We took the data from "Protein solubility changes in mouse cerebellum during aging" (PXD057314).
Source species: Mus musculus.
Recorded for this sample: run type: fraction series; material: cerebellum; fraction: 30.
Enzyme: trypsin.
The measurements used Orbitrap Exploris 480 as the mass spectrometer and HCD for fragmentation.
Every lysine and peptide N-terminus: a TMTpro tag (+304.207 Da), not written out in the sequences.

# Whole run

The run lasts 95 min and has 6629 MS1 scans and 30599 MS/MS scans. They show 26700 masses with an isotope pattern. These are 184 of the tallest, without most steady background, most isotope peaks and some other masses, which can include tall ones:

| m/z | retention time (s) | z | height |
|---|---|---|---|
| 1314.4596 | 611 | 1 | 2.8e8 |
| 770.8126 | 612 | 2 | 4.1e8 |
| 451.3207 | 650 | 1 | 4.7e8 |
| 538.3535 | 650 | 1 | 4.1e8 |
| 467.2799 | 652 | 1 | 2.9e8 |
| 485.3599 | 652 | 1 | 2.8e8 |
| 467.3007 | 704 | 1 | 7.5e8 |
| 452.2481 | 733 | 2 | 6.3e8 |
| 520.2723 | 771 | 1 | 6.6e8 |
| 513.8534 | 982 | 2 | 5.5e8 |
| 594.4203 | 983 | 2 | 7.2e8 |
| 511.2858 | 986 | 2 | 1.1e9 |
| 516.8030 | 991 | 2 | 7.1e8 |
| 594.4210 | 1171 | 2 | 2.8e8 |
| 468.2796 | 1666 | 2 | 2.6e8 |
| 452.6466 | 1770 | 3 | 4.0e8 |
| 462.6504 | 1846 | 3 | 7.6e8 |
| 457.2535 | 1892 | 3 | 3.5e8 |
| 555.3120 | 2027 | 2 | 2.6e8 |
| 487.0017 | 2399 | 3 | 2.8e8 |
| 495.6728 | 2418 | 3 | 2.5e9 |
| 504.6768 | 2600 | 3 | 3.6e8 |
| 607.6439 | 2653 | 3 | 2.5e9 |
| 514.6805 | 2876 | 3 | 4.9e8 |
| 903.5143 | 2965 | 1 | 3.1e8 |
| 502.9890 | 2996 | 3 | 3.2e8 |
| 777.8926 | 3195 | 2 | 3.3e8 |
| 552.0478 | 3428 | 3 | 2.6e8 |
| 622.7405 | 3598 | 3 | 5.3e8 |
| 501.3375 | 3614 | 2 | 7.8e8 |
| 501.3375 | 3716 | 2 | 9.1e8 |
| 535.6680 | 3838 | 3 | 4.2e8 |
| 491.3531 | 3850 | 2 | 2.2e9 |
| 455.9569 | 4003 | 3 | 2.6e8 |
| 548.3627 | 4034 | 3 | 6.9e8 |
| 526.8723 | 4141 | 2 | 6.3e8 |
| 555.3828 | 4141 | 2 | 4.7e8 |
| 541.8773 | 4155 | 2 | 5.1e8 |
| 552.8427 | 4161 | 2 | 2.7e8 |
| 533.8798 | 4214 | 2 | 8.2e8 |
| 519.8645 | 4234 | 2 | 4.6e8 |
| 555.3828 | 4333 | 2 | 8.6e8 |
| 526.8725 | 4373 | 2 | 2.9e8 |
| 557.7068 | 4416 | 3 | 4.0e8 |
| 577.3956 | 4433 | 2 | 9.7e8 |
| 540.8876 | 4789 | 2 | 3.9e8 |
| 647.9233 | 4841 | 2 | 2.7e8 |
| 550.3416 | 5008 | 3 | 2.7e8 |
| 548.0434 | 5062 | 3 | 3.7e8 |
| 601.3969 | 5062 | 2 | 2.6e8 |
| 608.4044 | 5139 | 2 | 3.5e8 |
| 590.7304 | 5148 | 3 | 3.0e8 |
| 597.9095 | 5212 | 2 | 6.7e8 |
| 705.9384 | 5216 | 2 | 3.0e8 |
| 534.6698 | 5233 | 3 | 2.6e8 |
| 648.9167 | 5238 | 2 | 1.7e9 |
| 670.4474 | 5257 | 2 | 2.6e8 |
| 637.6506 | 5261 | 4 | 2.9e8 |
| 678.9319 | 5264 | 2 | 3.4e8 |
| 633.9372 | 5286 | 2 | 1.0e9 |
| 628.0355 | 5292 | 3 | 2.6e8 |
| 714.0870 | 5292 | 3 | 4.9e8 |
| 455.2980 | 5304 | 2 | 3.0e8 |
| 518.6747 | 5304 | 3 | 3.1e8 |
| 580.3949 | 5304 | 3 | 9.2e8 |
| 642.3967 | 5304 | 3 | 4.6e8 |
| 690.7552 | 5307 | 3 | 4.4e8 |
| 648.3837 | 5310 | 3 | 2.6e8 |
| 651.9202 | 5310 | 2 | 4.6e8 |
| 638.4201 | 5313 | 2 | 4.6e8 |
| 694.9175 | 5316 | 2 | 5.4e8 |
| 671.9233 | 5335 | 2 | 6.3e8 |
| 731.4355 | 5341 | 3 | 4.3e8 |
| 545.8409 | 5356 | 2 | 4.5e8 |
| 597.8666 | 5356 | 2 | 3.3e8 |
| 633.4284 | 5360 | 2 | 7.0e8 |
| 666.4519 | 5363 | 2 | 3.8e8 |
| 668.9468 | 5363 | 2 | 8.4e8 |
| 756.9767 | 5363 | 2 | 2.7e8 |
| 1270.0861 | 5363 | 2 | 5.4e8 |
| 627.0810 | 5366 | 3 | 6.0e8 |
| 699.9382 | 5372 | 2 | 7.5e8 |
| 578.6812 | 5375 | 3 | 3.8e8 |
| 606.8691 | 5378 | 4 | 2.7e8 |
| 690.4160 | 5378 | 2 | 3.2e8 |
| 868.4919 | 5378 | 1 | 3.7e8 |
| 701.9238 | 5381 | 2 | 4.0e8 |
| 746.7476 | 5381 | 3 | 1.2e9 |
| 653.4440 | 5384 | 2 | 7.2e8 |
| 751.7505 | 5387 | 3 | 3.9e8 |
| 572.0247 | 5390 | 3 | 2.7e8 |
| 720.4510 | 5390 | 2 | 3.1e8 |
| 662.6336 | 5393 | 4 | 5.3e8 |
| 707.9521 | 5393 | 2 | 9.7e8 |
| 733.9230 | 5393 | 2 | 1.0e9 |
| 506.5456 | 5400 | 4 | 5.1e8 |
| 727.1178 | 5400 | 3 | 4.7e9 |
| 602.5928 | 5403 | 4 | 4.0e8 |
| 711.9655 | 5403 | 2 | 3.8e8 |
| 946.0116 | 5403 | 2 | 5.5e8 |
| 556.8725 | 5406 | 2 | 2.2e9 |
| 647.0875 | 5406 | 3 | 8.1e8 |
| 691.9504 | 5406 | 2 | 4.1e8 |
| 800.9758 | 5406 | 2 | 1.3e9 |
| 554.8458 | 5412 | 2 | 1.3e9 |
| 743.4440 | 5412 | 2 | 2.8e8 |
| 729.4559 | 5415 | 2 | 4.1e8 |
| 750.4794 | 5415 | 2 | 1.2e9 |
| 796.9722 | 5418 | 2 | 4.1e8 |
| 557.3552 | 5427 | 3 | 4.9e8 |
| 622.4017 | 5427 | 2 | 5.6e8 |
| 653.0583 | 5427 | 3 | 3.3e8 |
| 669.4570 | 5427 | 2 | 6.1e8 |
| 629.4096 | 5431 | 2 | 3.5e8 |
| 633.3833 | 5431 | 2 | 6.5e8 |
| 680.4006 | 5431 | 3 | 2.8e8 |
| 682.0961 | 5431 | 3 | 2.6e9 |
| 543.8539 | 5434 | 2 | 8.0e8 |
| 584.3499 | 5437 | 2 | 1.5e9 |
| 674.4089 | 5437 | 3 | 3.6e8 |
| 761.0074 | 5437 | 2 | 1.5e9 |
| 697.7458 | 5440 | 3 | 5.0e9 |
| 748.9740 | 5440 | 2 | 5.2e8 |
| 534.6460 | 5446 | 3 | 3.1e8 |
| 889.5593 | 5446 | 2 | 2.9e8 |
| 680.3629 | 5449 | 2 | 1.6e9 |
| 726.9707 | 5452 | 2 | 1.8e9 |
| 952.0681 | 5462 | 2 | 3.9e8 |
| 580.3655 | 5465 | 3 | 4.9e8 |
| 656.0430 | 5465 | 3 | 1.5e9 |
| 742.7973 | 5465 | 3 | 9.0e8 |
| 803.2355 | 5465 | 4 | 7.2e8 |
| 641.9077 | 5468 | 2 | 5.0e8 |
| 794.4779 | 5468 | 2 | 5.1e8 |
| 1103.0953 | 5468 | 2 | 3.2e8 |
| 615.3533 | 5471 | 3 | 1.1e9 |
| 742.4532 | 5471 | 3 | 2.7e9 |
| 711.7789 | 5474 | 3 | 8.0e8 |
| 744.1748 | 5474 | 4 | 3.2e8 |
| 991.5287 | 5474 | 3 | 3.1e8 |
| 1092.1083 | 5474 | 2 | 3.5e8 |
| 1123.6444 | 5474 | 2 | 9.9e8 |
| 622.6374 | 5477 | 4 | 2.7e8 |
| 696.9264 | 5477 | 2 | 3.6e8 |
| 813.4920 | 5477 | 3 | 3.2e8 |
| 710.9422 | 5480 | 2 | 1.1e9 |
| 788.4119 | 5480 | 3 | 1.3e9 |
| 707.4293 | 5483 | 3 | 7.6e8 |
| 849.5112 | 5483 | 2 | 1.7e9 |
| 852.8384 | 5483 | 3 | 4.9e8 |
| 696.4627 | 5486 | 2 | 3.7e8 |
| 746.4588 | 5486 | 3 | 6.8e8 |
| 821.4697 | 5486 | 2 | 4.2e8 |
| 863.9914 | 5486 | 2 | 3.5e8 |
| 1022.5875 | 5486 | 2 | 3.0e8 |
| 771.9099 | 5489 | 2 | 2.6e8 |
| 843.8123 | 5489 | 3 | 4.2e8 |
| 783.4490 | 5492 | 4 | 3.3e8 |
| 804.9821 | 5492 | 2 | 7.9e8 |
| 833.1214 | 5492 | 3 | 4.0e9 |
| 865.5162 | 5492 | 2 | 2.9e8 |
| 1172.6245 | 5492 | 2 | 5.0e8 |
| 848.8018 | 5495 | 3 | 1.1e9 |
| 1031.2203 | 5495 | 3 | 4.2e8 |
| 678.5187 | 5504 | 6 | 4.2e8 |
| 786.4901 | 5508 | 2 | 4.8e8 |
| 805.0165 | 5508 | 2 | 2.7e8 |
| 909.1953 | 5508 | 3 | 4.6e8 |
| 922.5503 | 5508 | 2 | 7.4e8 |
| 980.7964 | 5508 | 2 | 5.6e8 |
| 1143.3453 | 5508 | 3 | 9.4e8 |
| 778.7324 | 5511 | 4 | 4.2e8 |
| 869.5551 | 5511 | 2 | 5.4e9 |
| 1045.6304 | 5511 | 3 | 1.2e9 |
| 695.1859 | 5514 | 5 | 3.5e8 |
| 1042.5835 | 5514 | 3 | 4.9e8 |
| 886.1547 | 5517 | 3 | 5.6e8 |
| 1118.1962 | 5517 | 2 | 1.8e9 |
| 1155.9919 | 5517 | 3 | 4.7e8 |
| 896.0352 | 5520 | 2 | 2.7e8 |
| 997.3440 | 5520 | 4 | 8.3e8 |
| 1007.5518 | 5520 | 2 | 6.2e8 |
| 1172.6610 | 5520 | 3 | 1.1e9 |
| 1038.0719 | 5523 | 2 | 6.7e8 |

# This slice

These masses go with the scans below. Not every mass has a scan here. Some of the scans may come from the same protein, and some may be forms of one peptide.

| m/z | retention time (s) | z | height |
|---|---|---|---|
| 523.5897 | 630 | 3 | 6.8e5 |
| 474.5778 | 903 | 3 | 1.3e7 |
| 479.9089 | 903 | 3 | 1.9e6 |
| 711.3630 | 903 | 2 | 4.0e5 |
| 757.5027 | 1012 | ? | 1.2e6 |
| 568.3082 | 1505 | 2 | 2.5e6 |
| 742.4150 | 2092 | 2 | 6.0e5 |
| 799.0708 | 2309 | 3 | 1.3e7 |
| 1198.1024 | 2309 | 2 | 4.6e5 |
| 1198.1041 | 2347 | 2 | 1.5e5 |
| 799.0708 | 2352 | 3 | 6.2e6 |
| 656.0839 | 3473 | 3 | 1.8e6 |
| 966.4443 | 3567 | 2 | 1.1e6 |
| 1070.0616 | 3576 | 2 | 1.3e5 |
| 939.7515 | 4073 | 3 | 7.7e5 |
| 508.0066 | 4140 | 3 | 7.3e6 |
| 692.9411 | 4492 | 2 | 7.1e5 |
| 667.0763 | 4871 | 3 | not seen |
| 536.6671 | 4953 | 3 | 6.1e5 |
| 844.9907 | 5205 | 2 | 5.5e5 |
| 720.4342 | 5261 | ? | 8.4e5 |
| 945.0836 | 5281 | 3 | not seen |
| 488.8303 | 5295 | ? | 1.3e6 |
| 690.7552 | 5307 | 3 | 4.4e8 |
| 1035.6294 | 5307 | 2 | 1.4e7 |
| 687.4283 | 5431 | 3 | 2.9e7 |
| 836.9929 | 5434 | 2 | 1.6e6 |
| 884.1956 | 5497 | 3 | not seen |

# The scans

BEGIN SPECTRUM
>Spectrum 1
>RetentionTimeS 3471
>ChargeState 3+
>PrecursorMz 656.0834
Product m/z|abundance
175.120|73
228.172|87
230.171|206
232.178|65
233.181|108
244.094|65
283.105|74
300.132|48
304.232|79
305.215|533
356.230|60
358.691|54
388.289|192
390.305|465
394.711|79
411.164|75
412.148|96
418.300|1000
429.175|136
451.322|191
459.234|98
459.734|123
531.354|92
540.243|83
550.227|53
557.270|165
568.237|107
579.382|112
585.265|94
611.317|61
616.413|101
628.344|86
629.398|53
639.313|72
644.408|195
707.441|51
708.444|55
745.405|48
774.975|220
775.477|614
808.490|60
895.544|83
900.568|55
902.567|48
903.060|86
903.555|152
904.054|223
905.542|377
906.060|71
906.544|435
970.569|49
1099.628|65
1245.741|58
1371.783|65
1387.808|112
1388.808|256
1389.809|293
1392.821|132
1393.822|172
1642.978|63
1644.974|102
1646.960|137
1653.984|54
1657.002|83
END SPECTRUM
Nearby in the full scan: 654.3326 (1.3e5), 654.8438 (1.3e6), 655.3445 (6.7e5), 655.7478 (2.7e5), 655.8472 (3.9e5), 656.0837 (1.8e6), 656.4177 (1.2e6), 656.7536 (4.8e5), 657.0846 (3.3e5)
Annotation: y1 +K = 451.32, y2 +Q = 579.38, y3 +Q = 707.44, y4 +T = 808.49, y5 +P = 905.54, y8^2 +PNK = 774.98, b1 +I = 418.30, b3 +PN = 629.40, b4^2 +K = 531.35, a1 = 390.31, int. PNK = 644.41, int. PNKPTQ = 970.57, tag ion = 305.22, y5+i = 906.54
Best match: IPNKPTQQK
Confidence: 99%
From: Transcription initiation factor TFIID subunit 1 (Taf1, Q80UV9)

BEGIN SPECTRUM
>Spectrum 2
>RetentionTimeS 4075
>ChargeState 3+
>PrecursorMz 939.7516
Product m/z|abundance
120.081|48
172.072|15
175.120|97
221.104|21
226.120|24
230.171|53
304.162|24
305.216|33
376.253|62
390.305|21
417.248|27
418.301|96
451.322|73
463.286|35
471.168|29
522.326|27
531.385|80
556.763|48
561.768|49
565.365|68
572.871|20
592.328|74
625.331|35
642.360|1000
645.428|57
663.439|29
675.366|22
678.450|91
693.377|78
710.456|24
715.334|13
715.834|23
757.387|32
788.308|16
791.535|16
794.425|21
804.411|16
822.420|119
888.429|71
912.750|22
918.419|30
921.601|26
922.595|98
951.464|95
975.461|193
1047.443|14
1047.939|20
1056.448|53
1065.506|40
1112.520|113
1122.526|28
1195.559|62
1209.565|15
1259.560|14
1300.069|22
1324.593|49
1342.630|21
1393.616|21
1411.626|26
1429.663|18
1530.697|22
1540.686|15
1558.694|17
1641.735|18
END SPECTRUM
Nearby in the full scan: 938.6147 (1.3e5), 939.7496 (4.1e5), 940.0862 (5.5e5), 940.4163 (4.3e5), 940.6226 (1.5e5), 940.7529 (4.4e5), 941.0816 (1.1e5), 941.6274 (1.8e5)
Annotation: y1 +R = 175.12, y2 +E = 304.16, y3 +L = 417.25, y5 +PQ = 642.36, y6 +D = 757.39, y7 +M = 888.43, y8 +S = 975.46, y9 +H = 1112.52, y9^2 = 556.76, y10 +M[Oxidation] = 1259.56, b1 +A = 376.25, b2 +S = 463.29, b3 +E = 592.33, b4 +T = 693.38, b5 +E = 822.42, b6 +E = 951.46, b7 +N = 1065.51, b8 +G = 1122.53, b9 +S = 1209.57, b10 +D = 1324.59, b11 +S = 1411.63, b12 +F = 1558.69, y5-NH3 = 625.33, y10-CH4SO = 1195.56, y11-CH4SO = 1342.63, y12-CH4SO = 1429.66, b4-H2O = 675.37, b5-H2O = 804.41, b11-H2O = 1393.62, b12-H2O = 1540.69, b13-CH4SO = 1641.74, a5 = 794.43, a12 = 1530.70, p-CH4SO^3 = 918.42, int. NG = 172.07, int. PQ = 226.12, int. HSMD = 471.17, imm F = 120.08, tag ion = 305.22
Best match: ASETEENGSDSFM[Oxidation]HSMDPQLER
Confidence: 99%
From: Dynamin-1 (Dnm1, P39053)

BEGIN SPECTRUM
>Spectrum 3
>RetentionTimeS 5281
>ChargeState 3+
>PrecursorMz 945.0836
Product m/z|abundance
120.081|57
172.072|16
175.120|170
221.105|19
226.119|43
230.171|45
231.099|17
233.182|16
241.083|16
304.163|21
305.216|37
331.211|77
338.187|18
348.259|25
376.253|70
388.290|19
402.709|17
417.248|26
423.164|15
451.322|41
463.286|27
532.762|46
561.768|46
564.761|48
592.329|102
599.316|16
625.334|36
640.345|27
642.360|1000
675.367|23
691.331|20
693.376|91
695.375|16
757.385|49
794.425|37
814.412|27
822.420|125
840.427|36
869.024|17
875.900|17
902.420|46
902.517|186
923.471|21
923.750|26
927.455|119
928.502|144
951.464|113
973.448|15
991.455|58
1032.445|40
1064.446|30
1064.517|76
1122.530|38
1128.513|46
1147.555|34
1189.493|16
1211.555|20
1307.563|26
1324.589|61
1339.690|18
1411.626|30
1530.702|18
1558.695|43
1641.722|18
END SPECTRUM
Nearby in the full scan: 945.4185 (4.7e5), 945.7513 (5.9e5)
Against scan 2, the neutral mass is about 16.00 Da heavier. Shared peaks include scan 2's b10, b11, b12, y1, y2, y3, y5 and y6. Moved by the same mass, divided by the ion's charge: that scan's y8 to 991.46, y9 to 1128.51, y9^2 to 564.76.
Annotation: y1 +R = 175.12, y2 +E = 304.16, y3 +L = 417.25, y5 +PQ = 642.36, y6 +D = 757.39, y8 +SM[Oxidation] = 991.46, y9 +H = 1128.51, y9^2 = 564.76, b1 +A = 376.25, b2 +S = 463.29, b3 +E = 592.33, b4 +T = 693.38, b5 +E = 822.42, b6 +E = 951.46, b8 +NG = 1122.53, b10 +SD = 1324.59, b11 +S = 1411.63, b12 +F = 1558.70, y5-NH3 = 625.33, y7-CH4SO = 840.43, y8-CH4SO = 927.46, y8-H2O = 973.45, y9-CH4SO = 1064.52, y9-CH4SO^2 = 532.76, y10-CH4SO = 1211.56, b4-H2O = 675.37, b10-NH3 = 1307.56, b13-CH4SO = 1641.72, a1 = 348.26, a5 = 794.43, a6 = 923.47, a12 = 1530.70, p-CH4SO^3 = 923.75, int. NG = 172.07, int. PQ = 226.12, int. ET = 231.10, imm F = 120.08, tag ion = 305.22
Best match: ASETEENGSDSFM[Oxidation]HSM[Oxidation]DPQLER
Confidence: 99%
From: Dynamin-1 (Dnm1, P39053)

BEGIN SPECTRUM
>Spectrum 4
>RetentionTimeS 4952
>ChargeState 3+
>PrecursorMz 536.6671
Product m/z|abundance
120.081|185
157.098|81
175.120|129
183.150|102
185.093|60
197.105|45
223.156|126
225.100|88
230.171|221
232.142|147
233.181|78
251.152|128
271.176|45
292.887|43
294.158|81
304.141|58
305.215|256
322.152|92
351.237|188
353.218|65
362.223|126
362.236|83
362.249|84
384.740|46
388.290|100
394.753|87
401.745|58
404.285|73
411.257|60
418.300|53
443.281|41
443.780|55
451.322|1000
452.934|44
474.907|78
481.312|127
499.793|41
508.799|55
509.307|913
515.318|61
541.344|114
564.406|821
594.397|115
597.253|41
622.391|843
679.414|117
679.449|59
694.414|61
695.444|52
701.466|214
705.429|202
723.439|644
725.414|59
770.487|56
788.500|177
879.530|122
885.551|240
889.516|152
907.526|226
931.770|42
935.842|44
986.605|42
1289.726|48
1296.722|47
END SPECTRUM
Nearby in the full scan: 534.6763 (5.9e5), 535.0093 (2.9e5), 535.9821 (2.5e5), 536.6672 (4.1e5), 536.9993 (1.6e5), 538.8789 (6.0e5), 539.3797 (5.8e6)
Annotation: y1 +K = 451.32, y2 +L = 564.41, y3 +H = 701.47, y3^2 = 351.24, y4 +S = 788.50, y4^2 = 394.75, y5 +P = 885.55, y5^2 = 443.28, y6 +T = 986.61, b1 +G = 362.24, b2 +F = 509.31, b3 +I = 622.39, b4 +T = 723.44, b6 +PS = 907.53, y4-H2O = 770.49, y7-H2O^2 = 541.34, b4-H2O = 705.43, b6-H2O = 889.52, a2 = 481.31, a3 = 594.40, a4 = 695.44, a6 = 879.53, int. PS-CO = 157.10, int. PS = 185.09, int. SH-CO = 197.11, int. HL-CO = 223.16, int. SH = 225.10, int. HL = 251.15, int. PSH-H2O = 304.14, int. PSH = 322.15, imm F = 120.08, tag ion = 305.22
Best match: GFITPSHLK
Confidence: 99%
From: Zinc finger protein 935 (Gm49359, Q14DI0)

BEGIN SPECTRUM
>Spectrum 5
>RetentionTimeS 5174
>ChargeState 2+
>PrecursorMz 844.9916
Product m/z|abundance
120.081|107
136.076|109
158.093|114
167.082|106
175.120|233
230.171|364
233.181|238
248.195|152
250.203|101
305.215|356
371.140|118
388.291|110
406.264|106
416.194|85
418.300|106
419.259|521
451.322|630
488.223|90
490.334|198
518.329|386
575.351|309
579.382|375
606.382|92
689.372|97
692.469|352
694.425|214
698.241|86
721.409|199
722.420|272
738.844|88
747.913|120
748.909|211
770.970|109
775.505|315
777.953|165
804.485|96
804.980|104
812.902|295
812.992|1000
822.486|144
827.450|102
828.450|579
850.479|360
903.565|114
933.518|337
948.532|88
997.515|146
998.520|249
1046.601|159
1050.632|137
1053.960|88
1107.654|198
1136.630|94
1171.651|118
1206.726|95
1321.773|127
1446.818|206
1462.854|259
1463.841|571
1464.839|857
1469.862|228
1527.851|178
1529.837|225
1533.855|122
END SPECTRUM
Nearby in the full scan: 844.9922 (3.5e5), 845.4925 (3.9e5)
Annotation: y1 +K = 451.32, y2 +Q = 579.38, y3 +L = 692.47, y7 = 1171.65, b1 +N = 419.26, b2 +V = 518.33, b3 +G = 575.35, b4 +F = 722.42, b5 +Q = 850.48, b6 +M[Oxidation] = 997.52, y4-CH4SO = 775.51, y5-CH4SO = 903.57, y6-CH4SO = 1050.63, y7-CH4SO = 1107.65, y8-CH4SO = 1206.73, b6-CH4SO = 933.52, b7-CH4SO = 1046.60, a2 = 490.33, a4 = 694.43, a5 = 822.49, p-CH4SO^2 = 812.99, imm F = 120.08, tag ion = 305.22
Best match: NVGFQM[Oxidation]LQK
Confidence: 99%
From: SURP and G-patch domain-containing protein 2 (Sugp2, Q8CH09)

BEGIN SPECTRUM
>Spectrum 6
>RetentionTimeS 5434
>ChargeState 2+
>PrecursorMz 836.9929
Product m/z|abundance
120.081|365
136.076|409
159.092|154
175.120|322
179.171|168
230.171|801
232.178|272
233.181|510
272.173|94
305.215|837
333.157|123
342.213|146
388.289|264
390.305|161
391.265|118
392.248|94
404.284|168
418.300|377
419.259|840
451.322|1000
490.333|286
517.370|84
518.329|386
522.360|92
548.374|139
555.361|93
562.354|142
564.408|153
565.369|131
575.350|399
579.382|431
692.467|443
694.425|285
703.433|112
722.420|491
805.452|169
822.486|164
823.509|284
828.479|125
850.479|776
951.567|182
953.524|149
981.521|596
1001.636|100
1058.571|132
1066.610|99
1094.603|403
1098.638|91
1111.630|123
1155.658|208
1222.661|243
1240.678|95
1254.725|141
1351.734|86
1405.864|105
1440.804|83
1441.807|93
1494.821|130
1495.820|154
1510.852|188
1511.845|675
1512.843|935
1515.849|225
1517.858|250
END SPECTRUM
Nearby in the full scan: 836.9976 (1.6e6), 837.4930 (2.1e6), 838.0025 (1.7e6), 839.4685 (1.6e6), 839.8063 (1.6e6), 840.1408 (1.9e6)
Against scan 5, this peptide measures about 16.00 Da lighter. Shared peaks include that scan's b1, b2, b3, b4, b5, y1, y2 and y3. Moved by the same mass: scan 5's b6 to 981.52, y7 to 1155.66.
Annotation: y1 +K = 451.32, y2 +Q = 579.38, y3 +L = 692.47, y4 +M = 823.51, y5 +Q = 951.57, y6 +F = 1098.64, y7 +G = 1155.66, y8 +V = 1254.73, b1 +N = 419.26, b2 +V = 518.33, b3 +G = 575.35, b4 +F = 722.42, b5 +Q = 850.48, b6 +M = 981.52, b7 +L = 1094.60, b8 +Q = 1222.66, y2-NH3 = 562.35, a1 = 391.27, a2 = 490.33, a4 = 694.43, a5 = 822.49, a6 = 953.52, a7 = 1066.61, p-NH3^2 = 828.48, int. GFQ = 333.16, imm F = 120.08, tag ion = 305.22
Best match: NVGFQMLQK
Confidence: 99%
From: SURP and G-patch domain-containing protein 2 (Sugp2, Q8CH09)

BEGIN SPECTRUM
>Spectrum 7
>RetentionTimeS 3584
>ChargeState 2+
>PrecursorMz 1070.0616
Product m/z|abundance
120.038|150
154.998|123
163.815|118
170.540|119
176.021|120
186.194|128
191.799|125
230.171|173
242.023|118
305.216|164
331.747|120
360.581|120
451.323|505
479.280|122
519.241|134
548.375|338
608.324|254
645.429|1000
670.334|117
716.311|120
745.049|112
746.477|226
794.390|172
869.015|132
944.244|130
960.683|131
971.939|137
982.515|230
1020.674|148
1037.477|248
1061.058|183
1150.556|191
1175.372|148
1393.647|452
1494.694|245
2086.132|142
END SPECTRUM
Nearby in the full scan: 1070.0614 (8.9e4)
Annotation: y1 +K = 451.32, y2 +P = 548.38, y3 +P = 645.43, y4 +T = 746.48, b2 +SS = 479.28, b3 +E = 608.32, b5 +GE = 794.39, b7 +QD = 1037.48, b8 +L = 1150.56, b10 +QD = 1393.65, b11 +T = 1494.69, p-H2O^2 = 1061.06, tag ion = 305.22
Best match: SSEGEQDLQDTPPK
Confidence: 99%
From: Ribosomal RNA processing protein 1 homolog A (Rrp1, P56183)

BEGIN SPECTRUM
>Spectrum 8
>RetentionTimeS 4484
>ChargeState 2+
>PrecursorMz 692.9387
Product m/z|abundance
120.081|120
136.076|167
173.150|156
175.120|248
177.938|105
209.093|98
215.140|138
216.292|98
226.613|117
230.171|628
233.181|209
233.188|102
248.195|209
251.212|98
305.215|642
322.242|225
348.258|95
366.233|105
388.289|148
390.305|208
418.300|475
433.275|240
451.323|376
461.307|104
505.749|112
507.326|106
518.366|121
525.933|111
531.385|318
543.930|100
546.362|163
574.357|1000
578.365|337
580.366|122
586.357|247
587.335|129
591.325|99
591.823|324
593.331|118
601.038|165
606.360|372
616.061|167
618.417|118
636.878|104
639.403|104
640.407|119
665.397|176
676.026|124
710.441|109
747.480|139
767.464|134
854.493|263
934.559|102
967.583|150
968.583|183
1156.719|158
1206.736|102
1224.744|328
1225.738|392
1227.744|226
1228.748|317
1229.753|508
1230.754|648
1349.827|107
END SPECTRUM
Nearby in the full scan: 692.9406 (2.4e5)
Annotation: y1 +K = 451.32, y3 +ST = 639.40, y4 +A = 710.44, y5 +G = 767.46, y6 +S = 854.49, y7 +L = 967.58, b1 +L = 418.30, b2 +L = 531.39, b3 +S = 618.42, b7 = 934.56, a1 = 390.31, tag ion = 305.22, y7+i = 968.58
Best match: LLSGASTK
Confidence: 99%
From: E3 ubiquitin-protein ligase SH3RF1 (Sh3rf1, Q69ZI1)

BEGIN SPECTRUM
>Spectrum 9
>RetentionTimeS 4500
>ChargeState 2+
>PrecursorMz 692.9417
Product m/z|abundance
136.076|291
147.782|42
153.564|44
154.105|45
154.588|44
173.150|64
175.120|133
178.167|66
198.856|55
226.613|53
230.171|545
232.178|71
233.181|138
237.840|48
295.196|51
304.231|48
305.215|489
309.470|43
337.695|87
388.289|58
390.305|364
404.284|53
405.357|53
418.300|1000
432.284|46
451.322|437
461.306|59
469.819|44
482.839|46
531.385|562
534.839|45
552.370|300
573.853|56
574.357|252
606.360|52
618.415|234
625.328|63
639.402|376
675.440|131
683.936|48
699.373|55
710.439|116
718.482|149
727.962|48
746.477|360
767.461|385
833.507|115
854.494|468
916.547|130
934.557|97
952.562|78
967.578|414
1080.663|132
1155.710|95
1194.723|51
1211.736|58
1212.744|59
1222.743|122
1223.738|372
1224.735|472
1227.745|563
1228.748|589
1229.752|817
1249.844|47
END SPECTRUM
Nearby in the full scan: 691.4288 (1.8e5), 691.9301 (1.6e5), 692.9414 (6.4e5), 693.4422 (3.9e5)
The same precursor as scan 8 and at about the same time. Shared peaks include scan 8's b3, b7, y1, y3, y4, y5, y6 and y7.
Annotation: y1 +K = 451.32, y2 +T = 552.37, y3 +S = 639.40, y4 +A = 710.44, y5 +G = 767.46, y6 +S = 854.49, y7 +L = 967.58, b1 +L = 418.30, b2 +L = 531.39, b3 +S = 618.42, b4 +G = 675.44, b5 +A = 746.48, b6 +S = 833.51, b7 +T = 934.56, b7-H2O = 916.55, a1 = 390.31, a5 = 718.48, p-H2O^2 = 683.94, tag ion = 305.22
Best match: LLSGASTK
Confidence: 99%
From: E3 ubiquitin-protein ligase SH3RF1 (Sh3rf1, Q69ZI1)

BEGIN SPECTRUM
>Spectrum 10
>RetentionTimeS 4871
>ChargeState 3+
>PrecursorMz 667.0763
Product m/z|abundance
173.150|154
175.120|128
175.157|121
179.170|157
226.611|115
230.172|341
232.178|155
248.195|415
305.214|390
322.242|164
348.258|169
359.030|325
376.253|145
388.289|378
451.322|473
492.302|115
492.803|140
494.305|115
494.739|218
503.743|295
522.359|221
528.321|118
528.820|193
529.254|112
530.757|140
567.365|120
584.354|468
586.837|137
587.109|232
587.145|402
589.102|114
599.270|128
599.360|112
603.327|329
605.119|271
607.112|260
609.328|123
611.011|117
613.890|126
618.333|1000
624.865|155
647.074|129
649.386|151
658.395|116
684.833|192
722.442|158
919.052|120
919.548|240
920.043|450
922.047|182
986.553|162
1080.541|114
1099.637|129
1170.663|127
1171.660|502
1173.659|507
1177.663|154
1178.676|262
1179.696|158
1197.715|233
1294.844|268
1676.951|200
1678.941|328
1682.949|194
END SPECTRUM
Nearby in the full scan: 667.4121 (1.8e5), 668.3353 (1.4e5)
Annotation: y1 +K = 451.32, y2 +A = 522.36, y4 +AE = 722.44, y6 +TY = 986.55, y7 +L = 1099.64, tag ion = 305.21
Best match: YKLTYAEAK
Confidence: 90%
From: Tumor necrosis factor-inducible gene 6 protein (Tnfaip6, O08859)

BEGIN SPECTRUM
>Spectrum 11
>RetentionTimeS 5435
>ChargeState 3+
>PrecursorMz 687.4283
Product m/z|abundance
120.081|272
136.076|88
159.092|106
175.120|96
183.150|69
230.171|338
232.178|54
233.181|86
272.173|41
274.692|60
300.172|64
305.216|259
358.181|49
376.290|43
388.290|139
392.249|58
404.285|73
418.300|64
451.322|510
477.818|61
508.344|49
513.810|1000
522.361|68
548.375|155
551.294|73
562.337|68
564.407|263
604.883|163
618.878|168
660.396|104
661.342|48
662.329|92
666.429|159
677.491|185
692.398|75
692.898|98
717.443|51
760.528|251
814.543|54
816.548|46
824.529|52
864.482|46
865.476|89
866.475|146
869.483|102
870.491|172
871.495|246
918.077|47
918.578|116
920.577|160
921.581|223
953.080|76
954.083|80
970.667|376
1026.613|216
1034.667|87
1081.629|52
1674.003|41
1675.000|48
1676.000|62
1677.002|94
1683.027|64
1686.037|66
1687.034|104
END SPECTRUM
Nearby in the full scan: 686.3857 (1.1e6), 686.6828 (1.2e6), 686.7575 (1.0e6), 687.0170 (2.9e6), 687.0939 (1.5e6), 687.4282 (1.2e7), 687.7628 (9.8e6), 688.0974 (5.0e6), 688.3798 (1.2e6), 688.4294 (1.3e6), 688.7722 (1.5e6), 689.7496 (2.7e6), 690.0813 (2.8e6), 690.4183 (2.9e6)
Annotation: y1 +K = 451.32, y2 +L = 564.41, y3 +L = 677.49, y4 +M[Oxidation] = 824.53, y6 +PI = 1034.67, b1 +S = 392.25, b4 +KSD = 1026.61, b4^2 = 513.81, b5^2 +P = 562.34, b6^2 +I = 618.88, b7^2 +M[Oxidation] = 692.40, y4-CH4SO = 760.53, y5-NH3 = 920.58, y6-CH4SO = 970.67, int. PIM[Oxidation] = 358.18, tag ion = 305.22, b7^2+i = 692.90
Best match: SKSDPIM[Oxidation]LLK
Confidence: 99%
From: Pyruvate dehydrogenase E1 component subunit alpha, somatic form, mitochondrial (Pdha1, P35486)

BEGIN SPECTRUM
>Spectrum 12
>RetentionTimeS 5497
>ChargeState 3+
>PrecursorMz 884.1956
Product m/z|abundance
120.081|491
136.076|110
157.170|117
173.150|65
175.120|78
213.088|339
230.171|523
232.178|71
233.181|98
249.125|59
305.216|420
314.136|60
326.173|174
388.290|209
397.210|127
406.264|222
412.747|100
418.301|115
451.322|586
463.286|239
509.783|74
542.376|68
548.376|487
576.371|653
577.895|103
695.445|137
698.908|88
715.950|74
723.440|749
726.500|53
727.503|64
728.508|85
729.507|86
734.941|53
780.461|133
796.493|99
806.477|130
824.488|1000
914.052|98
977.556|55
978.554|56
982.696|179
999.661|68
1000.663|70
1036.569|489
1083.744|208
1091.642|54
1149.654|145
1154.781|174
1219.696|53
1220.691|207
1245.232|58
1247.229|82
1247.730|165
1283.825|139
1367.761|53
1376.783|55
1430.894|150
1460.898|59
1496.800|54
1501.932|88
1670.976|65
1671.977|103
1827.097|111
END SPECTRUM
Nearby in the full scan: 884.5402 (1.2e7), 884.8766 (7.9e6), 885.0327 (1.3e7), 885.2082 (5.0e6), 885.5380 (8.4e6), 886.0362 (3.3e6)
Annotation: y1 +K = 451.32, y3 +VK = 982.70, y4 +T = 1083.74, y4^2 = 542.38, y5 +A = 1154.78, y5^2 = 577.90, y6 +E = 1283.83, y7 +F = 1430.89, y7^2 = 715.95, y8 +A = 1501.93, y11 +PDL = 1827.10, y11^2 = 914.05, b1 +T = 406.26, b2 +G = 463.29, b3 +L = 576.37, b4 +F = 723.44, b5 +T = 824.49, b7 +PD = 1036.57, b8 +L = 1149.65, b9 +A = 1220.69, b10 +F = 1367.76, b11 +E = 1496.80, b5-H2O = 806.48, a3 = 548.38, a4 = 695.45, a5 = 796.49, int. PD = 213.09, int. FT = 249.13, int. TPD = 314.14, int. PDL = 326.17, int. PDLA = 397.21, imm F = 120.08, tag ion = 305.22
Best match: TGLFTPDLAFEATVKK
Confidence: 99%
From: a variant or close relative of Dynamin-1 (Dnm1, P39053)

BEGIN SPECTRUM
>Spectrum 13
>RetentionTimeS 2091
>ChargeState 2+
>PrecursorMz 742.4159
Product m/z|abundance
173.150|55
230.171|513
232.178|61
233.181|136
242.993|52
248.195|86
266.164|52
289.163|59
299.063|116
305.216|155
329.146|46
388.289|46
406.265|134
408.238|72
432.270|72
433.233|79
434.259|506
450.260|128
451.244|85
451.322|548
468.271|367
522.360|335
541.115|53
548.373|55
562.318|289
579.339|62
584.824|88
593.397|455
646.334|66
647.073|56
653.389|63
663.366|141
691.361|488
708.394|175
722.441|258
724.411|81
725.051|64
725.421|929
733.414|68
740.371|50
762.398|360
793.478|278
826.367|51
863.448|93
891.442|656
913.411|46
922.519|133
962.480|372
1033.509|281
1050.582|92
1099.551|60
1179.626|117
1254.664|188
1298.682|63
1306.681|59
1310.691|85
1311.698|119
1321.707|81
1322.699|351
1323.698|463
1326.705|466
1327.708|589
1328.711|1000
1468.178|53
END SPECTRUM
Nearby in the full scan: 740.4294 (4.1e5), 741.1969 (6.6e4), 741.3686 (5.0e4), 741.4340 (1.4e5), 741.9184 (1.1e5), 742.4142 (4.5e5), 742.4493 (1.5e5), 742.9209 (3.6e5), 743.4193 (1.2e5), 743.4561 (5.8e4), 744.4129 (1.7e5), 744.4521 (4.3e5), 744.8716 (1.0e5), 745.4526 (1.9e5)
Annotation: y1 +K = 451.32, y2 +A = 522.36, y3 +A = 593.40, y4 +E = 722.44, y5 +A = 793.48, y6 +E = 922.52, y7 +Q = 1050.58, b1 +E = 434.26, b2 +Q = 562.32, b3 +E = 691.36, b4 +A = 762.40, b5 +E = 891.44, b6 +A = 962.48, b7 +A = 1033.51, a1 = 406.27, a3 = 663.37, a5 = 863.45, p-H2O^2 = 733.41, int. QEA = 329.15, tag ion = 305.22
Best match: EQEAEAAK
Confidence: 90%
From: RAB6-interacting golgin (Gorab, Q8BRM2)

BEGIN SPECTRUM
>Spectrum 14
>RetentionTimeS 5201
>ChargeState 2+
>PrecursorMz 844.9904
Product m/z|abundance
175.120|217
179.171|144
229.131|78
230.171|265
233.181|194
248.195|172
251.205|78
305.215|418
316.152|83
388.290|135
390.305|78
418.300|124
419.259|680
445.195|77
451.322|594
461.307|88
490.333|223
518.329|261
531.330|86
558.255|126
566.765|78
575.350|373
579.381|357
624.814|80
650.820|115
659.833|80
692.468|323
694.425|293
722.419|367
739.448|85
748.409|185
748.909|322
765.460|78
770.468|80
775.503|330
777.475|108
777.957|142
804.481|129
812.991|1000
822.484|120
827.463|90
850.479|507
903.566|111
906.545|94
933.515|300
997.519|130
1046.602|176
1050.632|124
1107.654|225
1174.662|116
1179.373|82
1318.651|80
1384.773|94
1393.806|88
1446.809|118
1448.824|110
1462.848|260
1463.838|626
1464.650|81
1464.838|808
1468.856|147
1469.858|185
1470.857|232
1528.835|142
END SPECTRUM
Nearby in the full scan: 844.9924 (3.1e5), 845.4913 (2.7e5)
The same precursor as scan 5 and at about the same time. The peaks in common include that scan's b2, b3, b4, b5, b6, y1, y2 and y3.
Annotation: y1 +K = 451.32, y2 +Q = 579.38, y3 +L = 692.47, b1 +N = 419.26, b2 +V = 518.33, b3 +G = 575.35, b4 +F = 722.42, b5 +Q = 850.48, b6 +M[Oxidation] = 997.52, y4-CH4SO = 775.50, y4-NH3 = 822.48, y5-CH4SO = 903.57, y6-CH4SO = 1050.63, y7-CH4SO = 1107.65, b6-CH4SO = 933.52, b7-CH4SO = 1046.60, b8-CH4SO = 1174.66, a2 = 490.33, a4 = 694.43, p-CH4SO^2 = 812.99, tag ion = 305.22
Best match: NVGFQM[Oxidation]LQK
Confidence: 99%
From: SURP and G-patch domain-containing protein 2 (Sugp2, Q8CH09)

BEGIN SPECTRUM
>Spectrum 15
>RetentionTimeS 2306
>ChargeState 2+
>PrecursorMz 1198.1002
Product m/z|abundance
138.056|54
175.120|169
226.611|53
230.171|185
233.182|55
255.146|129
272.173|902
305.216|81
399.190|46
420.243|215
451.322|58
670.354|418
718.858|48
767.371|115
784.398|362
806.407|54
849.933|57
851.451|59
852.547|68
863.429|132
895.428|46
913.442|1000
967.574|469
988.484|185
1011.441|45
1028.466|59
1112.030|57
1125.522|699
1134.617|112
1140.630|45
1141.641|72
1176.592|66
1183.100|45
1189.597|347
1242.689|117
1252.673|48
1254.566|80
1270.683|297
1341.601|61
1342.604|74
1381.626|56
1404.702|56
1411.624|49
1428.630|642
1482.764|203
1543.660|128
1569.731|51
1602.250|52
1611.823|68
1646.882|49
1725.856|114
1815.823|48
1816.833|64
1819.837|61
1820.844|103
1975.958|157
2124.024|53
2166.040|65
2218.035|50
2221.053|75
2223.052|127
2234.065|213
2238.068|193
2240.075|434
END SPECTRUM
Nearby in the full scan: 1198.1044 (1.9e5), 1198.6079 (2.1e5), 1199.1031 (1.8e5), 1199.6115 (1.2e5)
Annotation: y1 +R = 175.12, y2 +P = 272.17, y6 = 670.35, y7 +N = 784.40, y8 +E = 913.44, y9 +D = 1028.47, y10 +P = 1125.52, y11 +E = 1254.57, y12 +S = 1341.60, y13 +S = 1428.63, y14 +D = 1543.66, y15 +K = 1975.96, y15^2 = 988.48, b1 +D = 420.24, b2 +K = 852.55, b3 +D = 967.57, b5 +SS = 1141.64, b6 +E = 1270.68, b8 +PD = 1482.76, b9^2 +E = 806.41, b10 +N = 1725.86, b10^2 = 863.43, b14 = 2124.02, y2-NH3 = 255.15, y7-NH3 = 767.37, y8-H2O = 895.43, y9-NH3 = 1011.44, b6-H2O = 1252.67, a6 = 1242.69, p-NH3^2 = 1189.60, int. PATE = 399.19, tag ion = 305.22, y12+i = 1342.60
Best match: DKDSSEPDENPATEPR
Confidence: 99%
From: Hepatic and glial cell adhesion molecule (Hepacam, Q640R3)

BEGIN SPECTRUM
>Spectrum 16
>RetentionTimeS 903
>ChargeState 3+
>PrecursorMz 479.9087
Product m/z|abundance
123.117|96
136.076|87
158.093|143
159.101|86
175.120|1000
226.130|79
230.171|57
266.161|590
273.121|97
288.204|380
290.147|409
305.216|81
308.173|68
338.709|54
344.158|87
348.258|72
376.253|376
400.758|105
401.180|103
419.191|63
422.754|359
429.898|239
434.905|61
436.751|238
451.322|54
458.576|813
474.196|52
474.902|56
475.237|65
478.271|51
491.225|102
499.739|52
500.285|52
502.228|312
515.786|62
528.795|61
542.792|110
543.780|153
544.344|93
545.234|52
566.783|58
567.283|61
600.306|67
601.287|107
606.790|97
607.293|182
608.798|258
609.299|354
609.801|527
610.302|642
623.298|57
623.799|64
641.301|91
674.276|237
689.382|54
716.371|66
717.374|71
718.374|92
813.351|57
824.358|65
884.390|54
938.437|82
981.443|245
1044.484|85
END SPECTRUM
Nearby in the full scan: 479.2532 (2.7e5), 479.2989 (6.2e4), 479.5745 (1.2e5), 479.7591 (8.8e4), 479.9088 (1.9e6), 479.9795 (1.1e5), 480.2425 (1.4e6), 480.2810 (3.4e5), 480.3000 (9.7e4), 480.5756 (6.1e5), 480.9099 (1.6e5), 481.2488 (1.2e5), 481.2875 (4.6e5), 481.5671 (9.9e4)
Annotation: y1 +R = 175.12, y2 +D = 290.15, y3 +E = 419.19, b1 +A = 376.25, b3 +PA = 544.34, b6^2 +RGD = 436.75, y1-NH3 = 158.09, y2-NH3 = 273.12, y3-H2O = 401.18, y4-CH4SO = 502.23, y6-CH4SO = 674.28, b9-H2O^2 = 623.30, a1 = 348.26, p-CH4SO^3 = 458.58, tag ion = 305.22, b9-H2O^2+i = 623.80
Best match: APARGDM[Oxidation]EDR
Confidence: 99%
From: Rabphilin-3A (Rph3a, P47708)

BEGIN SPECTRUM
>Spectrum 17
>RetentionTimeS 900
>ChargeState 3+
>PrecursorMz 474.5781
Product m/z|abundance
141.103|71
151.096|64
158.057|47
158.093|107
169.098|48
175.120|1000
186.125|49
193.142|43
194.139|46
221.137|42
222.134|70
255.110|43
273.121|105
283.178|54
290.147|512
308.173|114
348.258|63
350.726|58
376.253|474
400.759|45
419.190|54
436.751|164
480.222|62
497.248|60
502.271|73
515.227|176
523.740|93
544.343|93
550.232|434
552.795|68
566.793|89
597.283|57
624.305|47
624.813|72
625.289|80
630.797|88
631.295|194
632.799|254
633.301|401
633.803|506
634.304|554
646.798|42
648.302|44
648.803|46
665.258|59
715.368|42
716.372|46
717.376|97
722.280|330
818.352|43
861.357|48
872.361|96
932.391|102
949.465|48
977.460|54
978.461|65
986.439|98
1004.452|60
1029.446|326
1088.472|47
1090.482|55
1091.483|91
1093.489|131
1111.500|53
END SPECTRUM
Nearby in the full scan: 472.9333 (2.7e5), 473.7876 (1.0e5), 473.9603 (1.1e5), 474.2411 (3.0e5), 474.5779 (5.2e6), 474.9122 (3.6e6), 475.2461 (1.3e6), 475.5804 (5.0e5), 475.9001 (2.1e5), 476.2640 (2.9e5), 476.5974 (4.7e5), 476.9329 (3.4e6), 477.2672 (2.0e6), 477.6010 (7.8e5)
Relative to scan 16, the neutral mass is about 15.99 Da lighter. The peaks in common include that scan's b1, b3, b6^2, y1, y2 and y3.
Annotation: y1 +R = 175.12, y2 +D = 290.15, y3 +E = 419.19, y4 +M = 550.23, y5 +D = 665.26, y6 +G = 722.28, y9^2 +PAR = 523.74, b1 +A = 376.25, b3 +PA = 544.34, b4^2 +R = 350.73, b6^2 +GD = 436.75, b7^2 +M = 502.27, b8^2 +E = 566.79, b9^2 +D = 624.31, y1-NH3 = 158.09, y2-NH3 = 273.12, y7-NH3 = 861.36, y8-NH3 = 932.39, y9-NH3 = 1029.45, y9-NH3^2 = 515.23, a1 = 348.26, int. PA-CO = 141.10, int. PA = 169.10, int. PARGD = 497.25
Best match: APARGDMEDR
Confidence: 99%
From: Rabphilin-3A (Rph3a, P47708)

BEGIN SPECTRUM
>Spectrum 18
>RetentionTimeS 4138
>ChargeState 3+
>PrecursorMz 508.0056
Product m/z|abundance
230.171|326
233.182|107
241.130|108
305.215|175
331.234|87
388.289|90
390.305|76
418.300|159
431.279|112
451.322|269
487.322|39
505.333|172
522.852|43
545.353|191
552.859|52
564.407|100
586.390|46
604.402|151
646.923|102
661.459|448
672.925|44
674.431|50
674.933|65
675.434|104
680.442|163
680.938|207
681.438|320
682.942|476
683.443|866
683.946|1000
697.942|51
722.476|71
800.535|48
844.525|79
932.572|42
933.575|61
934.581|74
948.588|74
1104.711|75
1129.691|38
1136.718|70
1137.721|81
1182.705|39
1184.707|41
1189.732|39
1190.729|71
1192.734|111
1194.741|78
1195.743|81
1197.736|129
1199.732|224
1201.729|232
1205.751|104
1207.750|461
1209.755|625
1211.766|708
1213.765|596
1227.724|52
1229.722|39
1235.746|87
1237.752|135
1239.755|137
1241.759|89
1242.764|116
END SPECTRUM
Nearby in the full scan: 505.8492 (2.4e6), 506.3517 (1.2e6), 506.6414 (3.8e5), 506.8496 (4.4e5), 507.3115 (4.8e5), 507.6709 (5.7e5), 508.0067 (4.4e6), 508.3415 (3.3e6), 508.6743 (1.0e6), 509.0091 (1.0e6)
Annotation: y1 +K = 451.32, y2 +L = 564.41, y3 +P = 661.46, y3^2 = 331.23, y7 = 1104.71, y7^2 = 552.86, b1 +I = 418.30, b2 +S = 505.33, b3 +V = 604.40, b5^2 +TR = 431.28, y4-NH3 = 800.54, b2-H2O = 487.32, b3-H2O = 586.39, b5-NH3 = 844.53, a1 = 390.31, tag ion = 305.22
Best match: ISVTRPLK
Confidence: 99%
From: Complement factor B (Cfb, P04186)

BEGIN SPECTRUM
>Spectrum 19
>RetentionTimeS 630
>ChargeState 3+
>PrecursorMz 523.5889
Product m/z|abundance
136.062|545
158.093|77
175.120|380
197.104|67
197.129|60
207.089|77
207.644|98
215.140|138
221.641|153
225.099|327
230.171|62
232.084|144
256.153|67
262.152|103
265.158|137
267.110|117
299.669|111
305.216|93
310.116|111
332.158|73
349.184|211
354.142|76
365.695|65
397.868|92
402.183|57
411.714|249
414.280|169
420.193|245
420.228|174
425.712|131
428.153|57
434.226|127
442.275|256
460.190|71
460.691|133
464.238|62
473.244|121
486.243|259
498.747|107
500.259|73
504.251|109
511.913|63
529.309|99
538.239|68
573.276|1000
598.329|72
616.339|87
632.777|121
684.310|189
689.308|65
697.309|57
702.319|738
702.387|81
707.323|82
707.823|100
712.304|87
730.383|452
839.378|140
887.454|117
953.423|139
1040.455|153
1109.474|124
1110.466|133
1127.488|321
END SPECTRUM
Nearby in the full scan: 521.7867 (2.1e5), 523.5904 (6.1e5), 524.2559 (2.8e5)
Annotation: y1 +R = 175.12, y2 +S = 262.15, y3 +S = 349.18, y4 +H = 486.24, y5 +S = 573.28, y6 +E = 702.32, y7 +H = 839.38, y7^2 = 420.19, y8 +N = 953.42, y9 +S = 1040.46, y10 +S = 1127.49, b1 +H = 442.28, b1^2 = 221.64, b2 +S = 529.31, b2^2 = 265.16, b3 +S = 616.34, b4 +N = 730.38, b4^2 = 365.70, b5^2 +H = 434.23, b6^2 +E = 498.75, y1-NH3 = 158.09, y3-NH3 = 332.16, y6-H2O = 684.31, y10-H2O = 1109.47, y10-NH3 = 1110.47, b2-H2O^2 = 256.15, b3-H2O = 598.33, b3-H2O^2 = 299.67, b5-NH3^2 = 425.71, b10-NH3^2 = 689.31, a1 = 414.28, a4 = 702.39, int. SH-CO = 197.10, int. SH-H2O = 207.09, int. SH = 225.10, int. HE = 267.11, int. HES = 354.14, tag ion = 305.22
Best match: HSSNHESHSSR
Confidence: 99%
From: Phosphatidylserine synthase 1 (Ptdss1, Q99LH2)

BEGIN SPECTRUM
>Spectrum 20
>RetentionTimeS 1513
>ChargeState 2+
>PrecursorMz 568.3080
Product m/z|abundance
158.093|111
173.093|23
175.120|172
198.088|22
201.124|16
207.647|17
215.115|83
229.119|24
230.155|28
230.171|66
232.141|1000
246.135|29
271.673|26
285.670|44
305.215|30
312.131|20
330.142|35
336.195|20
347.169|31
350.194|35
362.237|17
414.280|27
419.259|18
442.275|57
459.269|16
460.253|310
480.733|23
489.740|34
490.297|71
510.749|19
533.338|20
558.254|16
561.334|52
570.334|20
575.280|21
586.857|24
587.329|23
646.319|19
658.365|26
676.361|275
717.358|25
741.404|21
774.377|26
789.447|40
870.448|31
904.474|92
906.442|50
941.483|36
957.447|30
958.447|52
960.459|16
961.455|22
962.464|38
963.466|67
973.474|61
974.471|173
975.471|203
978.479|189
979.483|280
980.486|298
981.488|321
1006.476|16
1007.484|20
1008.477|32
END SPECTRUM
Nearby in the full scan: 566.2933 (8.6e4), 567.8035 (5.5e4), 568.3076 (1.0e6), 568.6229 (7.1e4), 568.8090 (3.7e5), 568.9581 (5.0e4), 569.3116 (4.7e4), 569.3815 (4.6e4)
Annotation: y1 +R = 175.12, y2 +G = 232.14, y3 +D = 347.17, y4 +L = 460.25, y5 +D = 575.28, y6 +A = 646.32, y7 +A = 717.36, y8 +G = 774.38, b1 +G = 362.24, b2 +G = 419.26, b3 +A = 490.30, b4 +A = 561.33, b5 +D = 676.36, b6 +L = 789.45, b7 +D = 904.47, y1-NH3 = 158.09, y2-NH3 = 215.12, y3-NH3 = 330.14, y5-NH3 = 558.25, a4 = 533.34, int. DL-CO = 201.12, int. DL = 229.12, tag ion = 305.22
Best match: GGAADLDGR
Confidence: 99%
From: InaD-like protein (Patj, Q63ZW7)

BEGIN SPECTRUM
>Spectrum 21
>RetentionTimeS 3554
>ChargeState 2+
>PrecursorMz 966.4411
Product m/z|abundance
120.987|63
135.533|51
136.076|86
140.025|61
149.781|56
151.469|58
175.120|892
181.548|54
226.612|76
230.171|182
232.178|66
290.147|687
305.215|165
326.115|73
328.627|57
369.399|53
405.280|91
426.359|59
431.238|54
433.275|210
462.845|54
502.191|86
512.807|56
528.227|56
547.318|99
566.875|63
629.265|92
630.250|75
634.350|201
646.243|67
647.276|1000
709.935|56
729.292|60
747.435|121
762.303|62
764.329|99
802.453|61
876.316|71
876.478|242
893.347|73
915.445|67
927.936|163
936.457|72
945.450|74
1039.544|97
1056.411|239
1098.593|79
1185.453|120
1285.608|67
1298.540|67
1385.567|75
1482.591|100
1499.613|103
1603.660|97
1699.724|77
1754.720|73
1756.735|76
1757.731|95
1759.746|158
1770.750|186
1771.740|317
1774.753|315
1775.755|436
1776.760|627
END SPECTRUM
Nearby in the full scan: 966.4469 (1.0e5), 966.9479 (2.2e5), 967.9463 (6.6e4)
Annotation: y1 +R = 175.12, y2 +D = 290.15, y5 +QND = 647.28, y6 +D = 762.30, y7 +M = 893.35, y8 +Y = 1056.41, y9 +E = 1185.45, y10 +L = 1298.54, y11 +S = 1385.57, y12 +N = 1499.61, b1 +Q = 433.28, b2 +N = 547.32, b3 +S = 634.35, b4 +L = 747.44, b5 +E = 876.48, b6 +Y = 1039.54, b8 +MD = 1285.61, y4-NH3 = 502.19, y5-H2O = 629.27, y5-NH3 = 630.25, y7-NH3 = 876.32, y12-NH3 = 1482.59, a1 = 405.28, imm Y = 136.08, tag ion = 305.22
Best match: QNSLEYMDQNDDR
Confidence: 99%
From: Hepatic and glial cell adhesion molecule (Hepacam, Q640R3)

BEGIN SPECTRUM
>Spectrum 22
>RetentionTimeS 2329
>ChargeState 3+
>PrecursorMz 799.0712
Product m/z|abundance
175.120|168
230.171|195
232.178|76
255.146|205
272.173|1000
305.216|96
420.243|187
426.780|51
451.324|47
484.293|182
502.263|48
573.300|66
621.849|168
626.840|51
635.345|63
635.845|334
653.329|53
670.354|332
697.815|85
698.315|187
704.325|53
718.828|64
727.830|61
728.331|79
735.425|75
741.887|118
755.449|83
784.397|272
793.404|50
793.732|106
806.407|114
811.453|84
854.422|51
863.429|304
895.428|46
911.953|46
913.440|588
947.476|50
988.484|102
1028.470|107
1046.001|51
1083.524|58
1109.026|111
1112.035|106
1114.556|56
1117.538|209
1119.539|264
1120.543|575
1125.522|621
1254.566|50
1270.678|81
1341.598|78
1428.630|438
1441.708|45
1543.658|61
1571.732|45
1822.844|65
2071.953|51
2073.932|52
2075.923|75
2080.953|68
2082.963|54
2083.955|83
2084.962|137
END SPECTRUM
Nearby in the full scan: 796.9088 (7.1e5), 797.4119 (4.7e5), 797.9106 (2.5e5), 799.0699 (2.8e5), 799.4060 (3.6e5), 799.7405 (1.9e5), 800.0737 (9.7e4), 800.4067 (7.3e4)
Same neutral mass as scan 15, in a different charge state and at about the same time. Shared peaks include that scan's y8, y9, y10, y11, y12, y13, y14 and y15^2.
Annotation: y1 +R = 175.12, y2 +P = 272.17, y4 +TE = 502.26, y5 +A = 573.30, y6 +P = 670.35, y7 +N = 784.40, y8 +E = 913.44, y9 +D = 1028.47, y10 +P = 1125.52, y11 +E = 1254.57, y12 +S = 1341.60, y13 +S = 1428.63, y14 +D = 1543.66, y15^2 +K = 988.48, b1 +D = 420.24, b2^2 +K = 426.78, b3^2 +D = 484.29, b6 +SSE = 1270.68, b6^2 = 635.85, b8^2 +PD = 741.89, b9^2 +E = 806.41, b10^2 +N = 863.43, b11^2 +P = 911.95, b12^2 +A = 947.48, y2-NH3 = 255.15, y6-NH3 = 653.33, y8-H2O = 895.43, b6-H2O^2 = 626.84, b10-H2O^2 = 854.42, tag ion = 305.22
Best match: DKDSSEPDENPATEPR
Confidence: 99%
From: Hepatic and glial cell adhesion molecule (Hepacam, Q640R3)

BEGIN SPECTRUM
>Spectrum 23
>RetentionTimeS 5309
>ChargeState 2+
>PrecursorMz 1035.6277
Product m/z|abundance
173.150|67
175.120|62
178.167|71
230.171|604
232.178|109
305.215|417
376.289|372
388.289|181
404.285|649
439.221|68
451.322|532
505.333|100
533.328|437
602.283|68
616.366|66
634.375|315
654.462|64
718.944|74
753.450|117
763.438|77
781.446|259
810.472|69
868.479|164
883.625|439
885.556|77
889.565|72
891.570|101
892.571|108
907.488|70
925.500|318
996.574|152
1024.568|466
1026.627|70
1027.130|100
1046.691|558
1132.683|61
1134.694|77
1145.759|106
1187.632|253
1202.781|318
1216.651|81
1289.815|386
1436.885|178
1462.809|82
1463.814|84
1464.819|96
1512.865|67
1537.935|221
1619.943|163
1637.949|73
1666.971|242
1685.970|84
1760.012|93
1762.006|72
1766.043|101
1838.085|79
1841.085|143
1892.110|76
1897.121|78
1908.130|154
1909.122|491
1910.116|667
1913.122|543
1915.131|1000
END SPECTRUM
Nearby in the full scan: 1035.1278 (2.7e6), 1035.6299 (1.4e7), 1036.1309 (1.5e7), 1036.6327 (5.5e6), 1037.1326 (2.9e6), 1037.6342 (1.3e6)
Annotation: y1 +K = 451.32, y2 +K = 883.63, y3 +Y = 1046.69, y4 +V = 1145.76, y5 +G = 1202.78, y6 +S = 1289.82, y7 +F = 1436.89, y7^2 = 718.94, y8 +T = 1537.94, y9 +E = 1666.97, b1 +V = 404.29, b2 +E = 533.33, b3 +T = 634.38, b4 +F = 781.45, b5 +S = 868.48, b6 +G = 925.50, b7 +V = 1024.57, b8 +Y = 1187.63, b9 +K = 1619.94, b9^2 = 810.47, b3-H2O = 616.37, b4-H2O = 763.44, b6-H2O = 907.49, a1 = 376.29, a2 = 505.33, a4 = 753.45, a7 = 996.57, p-H2O^2 = 1026.63, tag ion = 305.22, p-H2O^2+i = 1027.13
Best match: VETFSGVYKK
Confidence: 99%
From: Small ribosomal subunit protein eS7 (Rps7, P62082)

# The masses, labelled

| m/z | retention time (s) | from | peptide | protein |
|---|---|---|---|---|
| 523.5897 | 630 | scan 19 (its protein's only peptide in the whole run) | HSSNHESHSSR | Ptdss1 (rests on one peptide) |
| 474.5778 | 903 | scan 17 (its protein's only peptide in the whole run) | APARGDMEDR | Rph3a (rests on one peptide) |
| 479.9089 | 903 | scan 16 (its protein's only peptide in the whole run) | APARGDM[Oxidation]EDR | Rph3a (rests on one peptide) |
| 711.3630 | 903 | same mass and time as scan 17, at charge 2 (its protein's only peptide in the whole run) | APARGDMEDR | Rph3a (rests on one peptide) |
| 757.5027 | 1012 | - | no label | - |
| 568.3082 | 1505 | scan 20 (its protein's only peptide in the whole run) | GGAADLDGR | Patj (rests on one peptide) |
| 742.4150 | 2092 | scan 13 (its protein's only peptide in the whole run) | EQEAEAAK | Gorab (rests on one peptide) |
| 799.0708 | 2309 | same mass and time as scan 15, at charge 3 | DKDSSEPDENPATEPR | Hepacam |
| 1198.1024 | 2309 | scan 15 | DKDSSEPDENPATEPR | Hepacam |
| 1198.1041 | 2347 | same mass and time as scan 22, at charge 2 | DKDSSEPDENPATEPR | Hepacam |
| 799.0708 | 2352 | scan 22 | DKDSSEPDENPATEPR | Hepacam |
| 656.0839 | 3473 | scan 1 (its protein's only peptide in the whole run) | IPNKPTQQK | Taf1 (rests on one peptide) |
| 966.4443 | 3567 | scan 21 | QNSLEYMDQNDDR | Hepacam |
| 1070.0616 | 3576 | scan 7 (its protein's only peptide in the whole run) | SSEGEQDLQDTPPK | Rrp1 (rests on one peptide) |
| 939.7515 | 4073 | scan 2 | ASETEENGSDSFM[Oxidation]HSMDPQLER | Dnm1 |
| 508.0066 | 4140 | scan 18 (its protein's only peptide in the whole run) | ISVTRPLK | Cfb (rests on one peptide) |
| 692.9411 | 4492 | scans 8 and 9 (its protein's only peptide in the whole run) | LLSGASTK | Sh3rf1 (rests on one peptide) |
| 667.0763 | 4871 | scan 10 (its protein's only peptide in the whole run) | YKLTYAEAK | Tnfaip6 (rests on one peptide) |
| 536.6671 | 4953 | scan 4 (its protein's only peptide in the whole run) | GFITPSHLK | Zinc finger protein 935 (Q14DI0) (rests on one peptide) |
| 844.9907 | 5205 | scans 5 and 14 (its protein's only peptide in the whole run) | NVGFQM[Oxidation]LQK | Sugp2 (rests on one peptide) |
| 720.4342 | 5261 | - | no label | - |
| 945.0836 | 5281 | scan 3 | ASETEENGSDSFM[Oxidation]HSM[Oxidation]DPQLER | Dnm1 |
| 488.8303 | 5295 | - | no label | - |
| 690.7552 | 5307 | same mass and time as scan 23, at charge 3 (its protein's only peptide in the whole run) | VETFSGVYKK | Rps7 (rests on one peptide) |
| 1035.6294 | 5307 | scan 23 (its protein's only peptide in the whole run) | VETFSGVYKK | Rps7 (rests on one peptide) |
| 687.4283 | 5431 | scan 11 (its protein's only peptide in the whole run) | SKSDPIM[Oxidation]LLK | Pdha1 (rests on one peptide) |
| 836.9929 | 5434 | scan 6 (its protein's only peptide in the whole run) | NVGFQMLQK | Sugp2 (rests on one peptide) |
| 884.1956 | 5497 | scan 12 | TGLFTPDLAFEATVKK | a variant or close relative of Dnm1 |

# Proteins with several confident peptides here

- Scans 2, 3 and 12: 2 peptides of Dynamin-1 (Dnm1, P39053) or of its close relatives.
- Scans 15, 21 and 22: 2 peptides of Hepatic and glial cell adhesion molecule (Hepacam, Q640R3). These scans cover residues 278-290 and 317-332 of its 418 residues.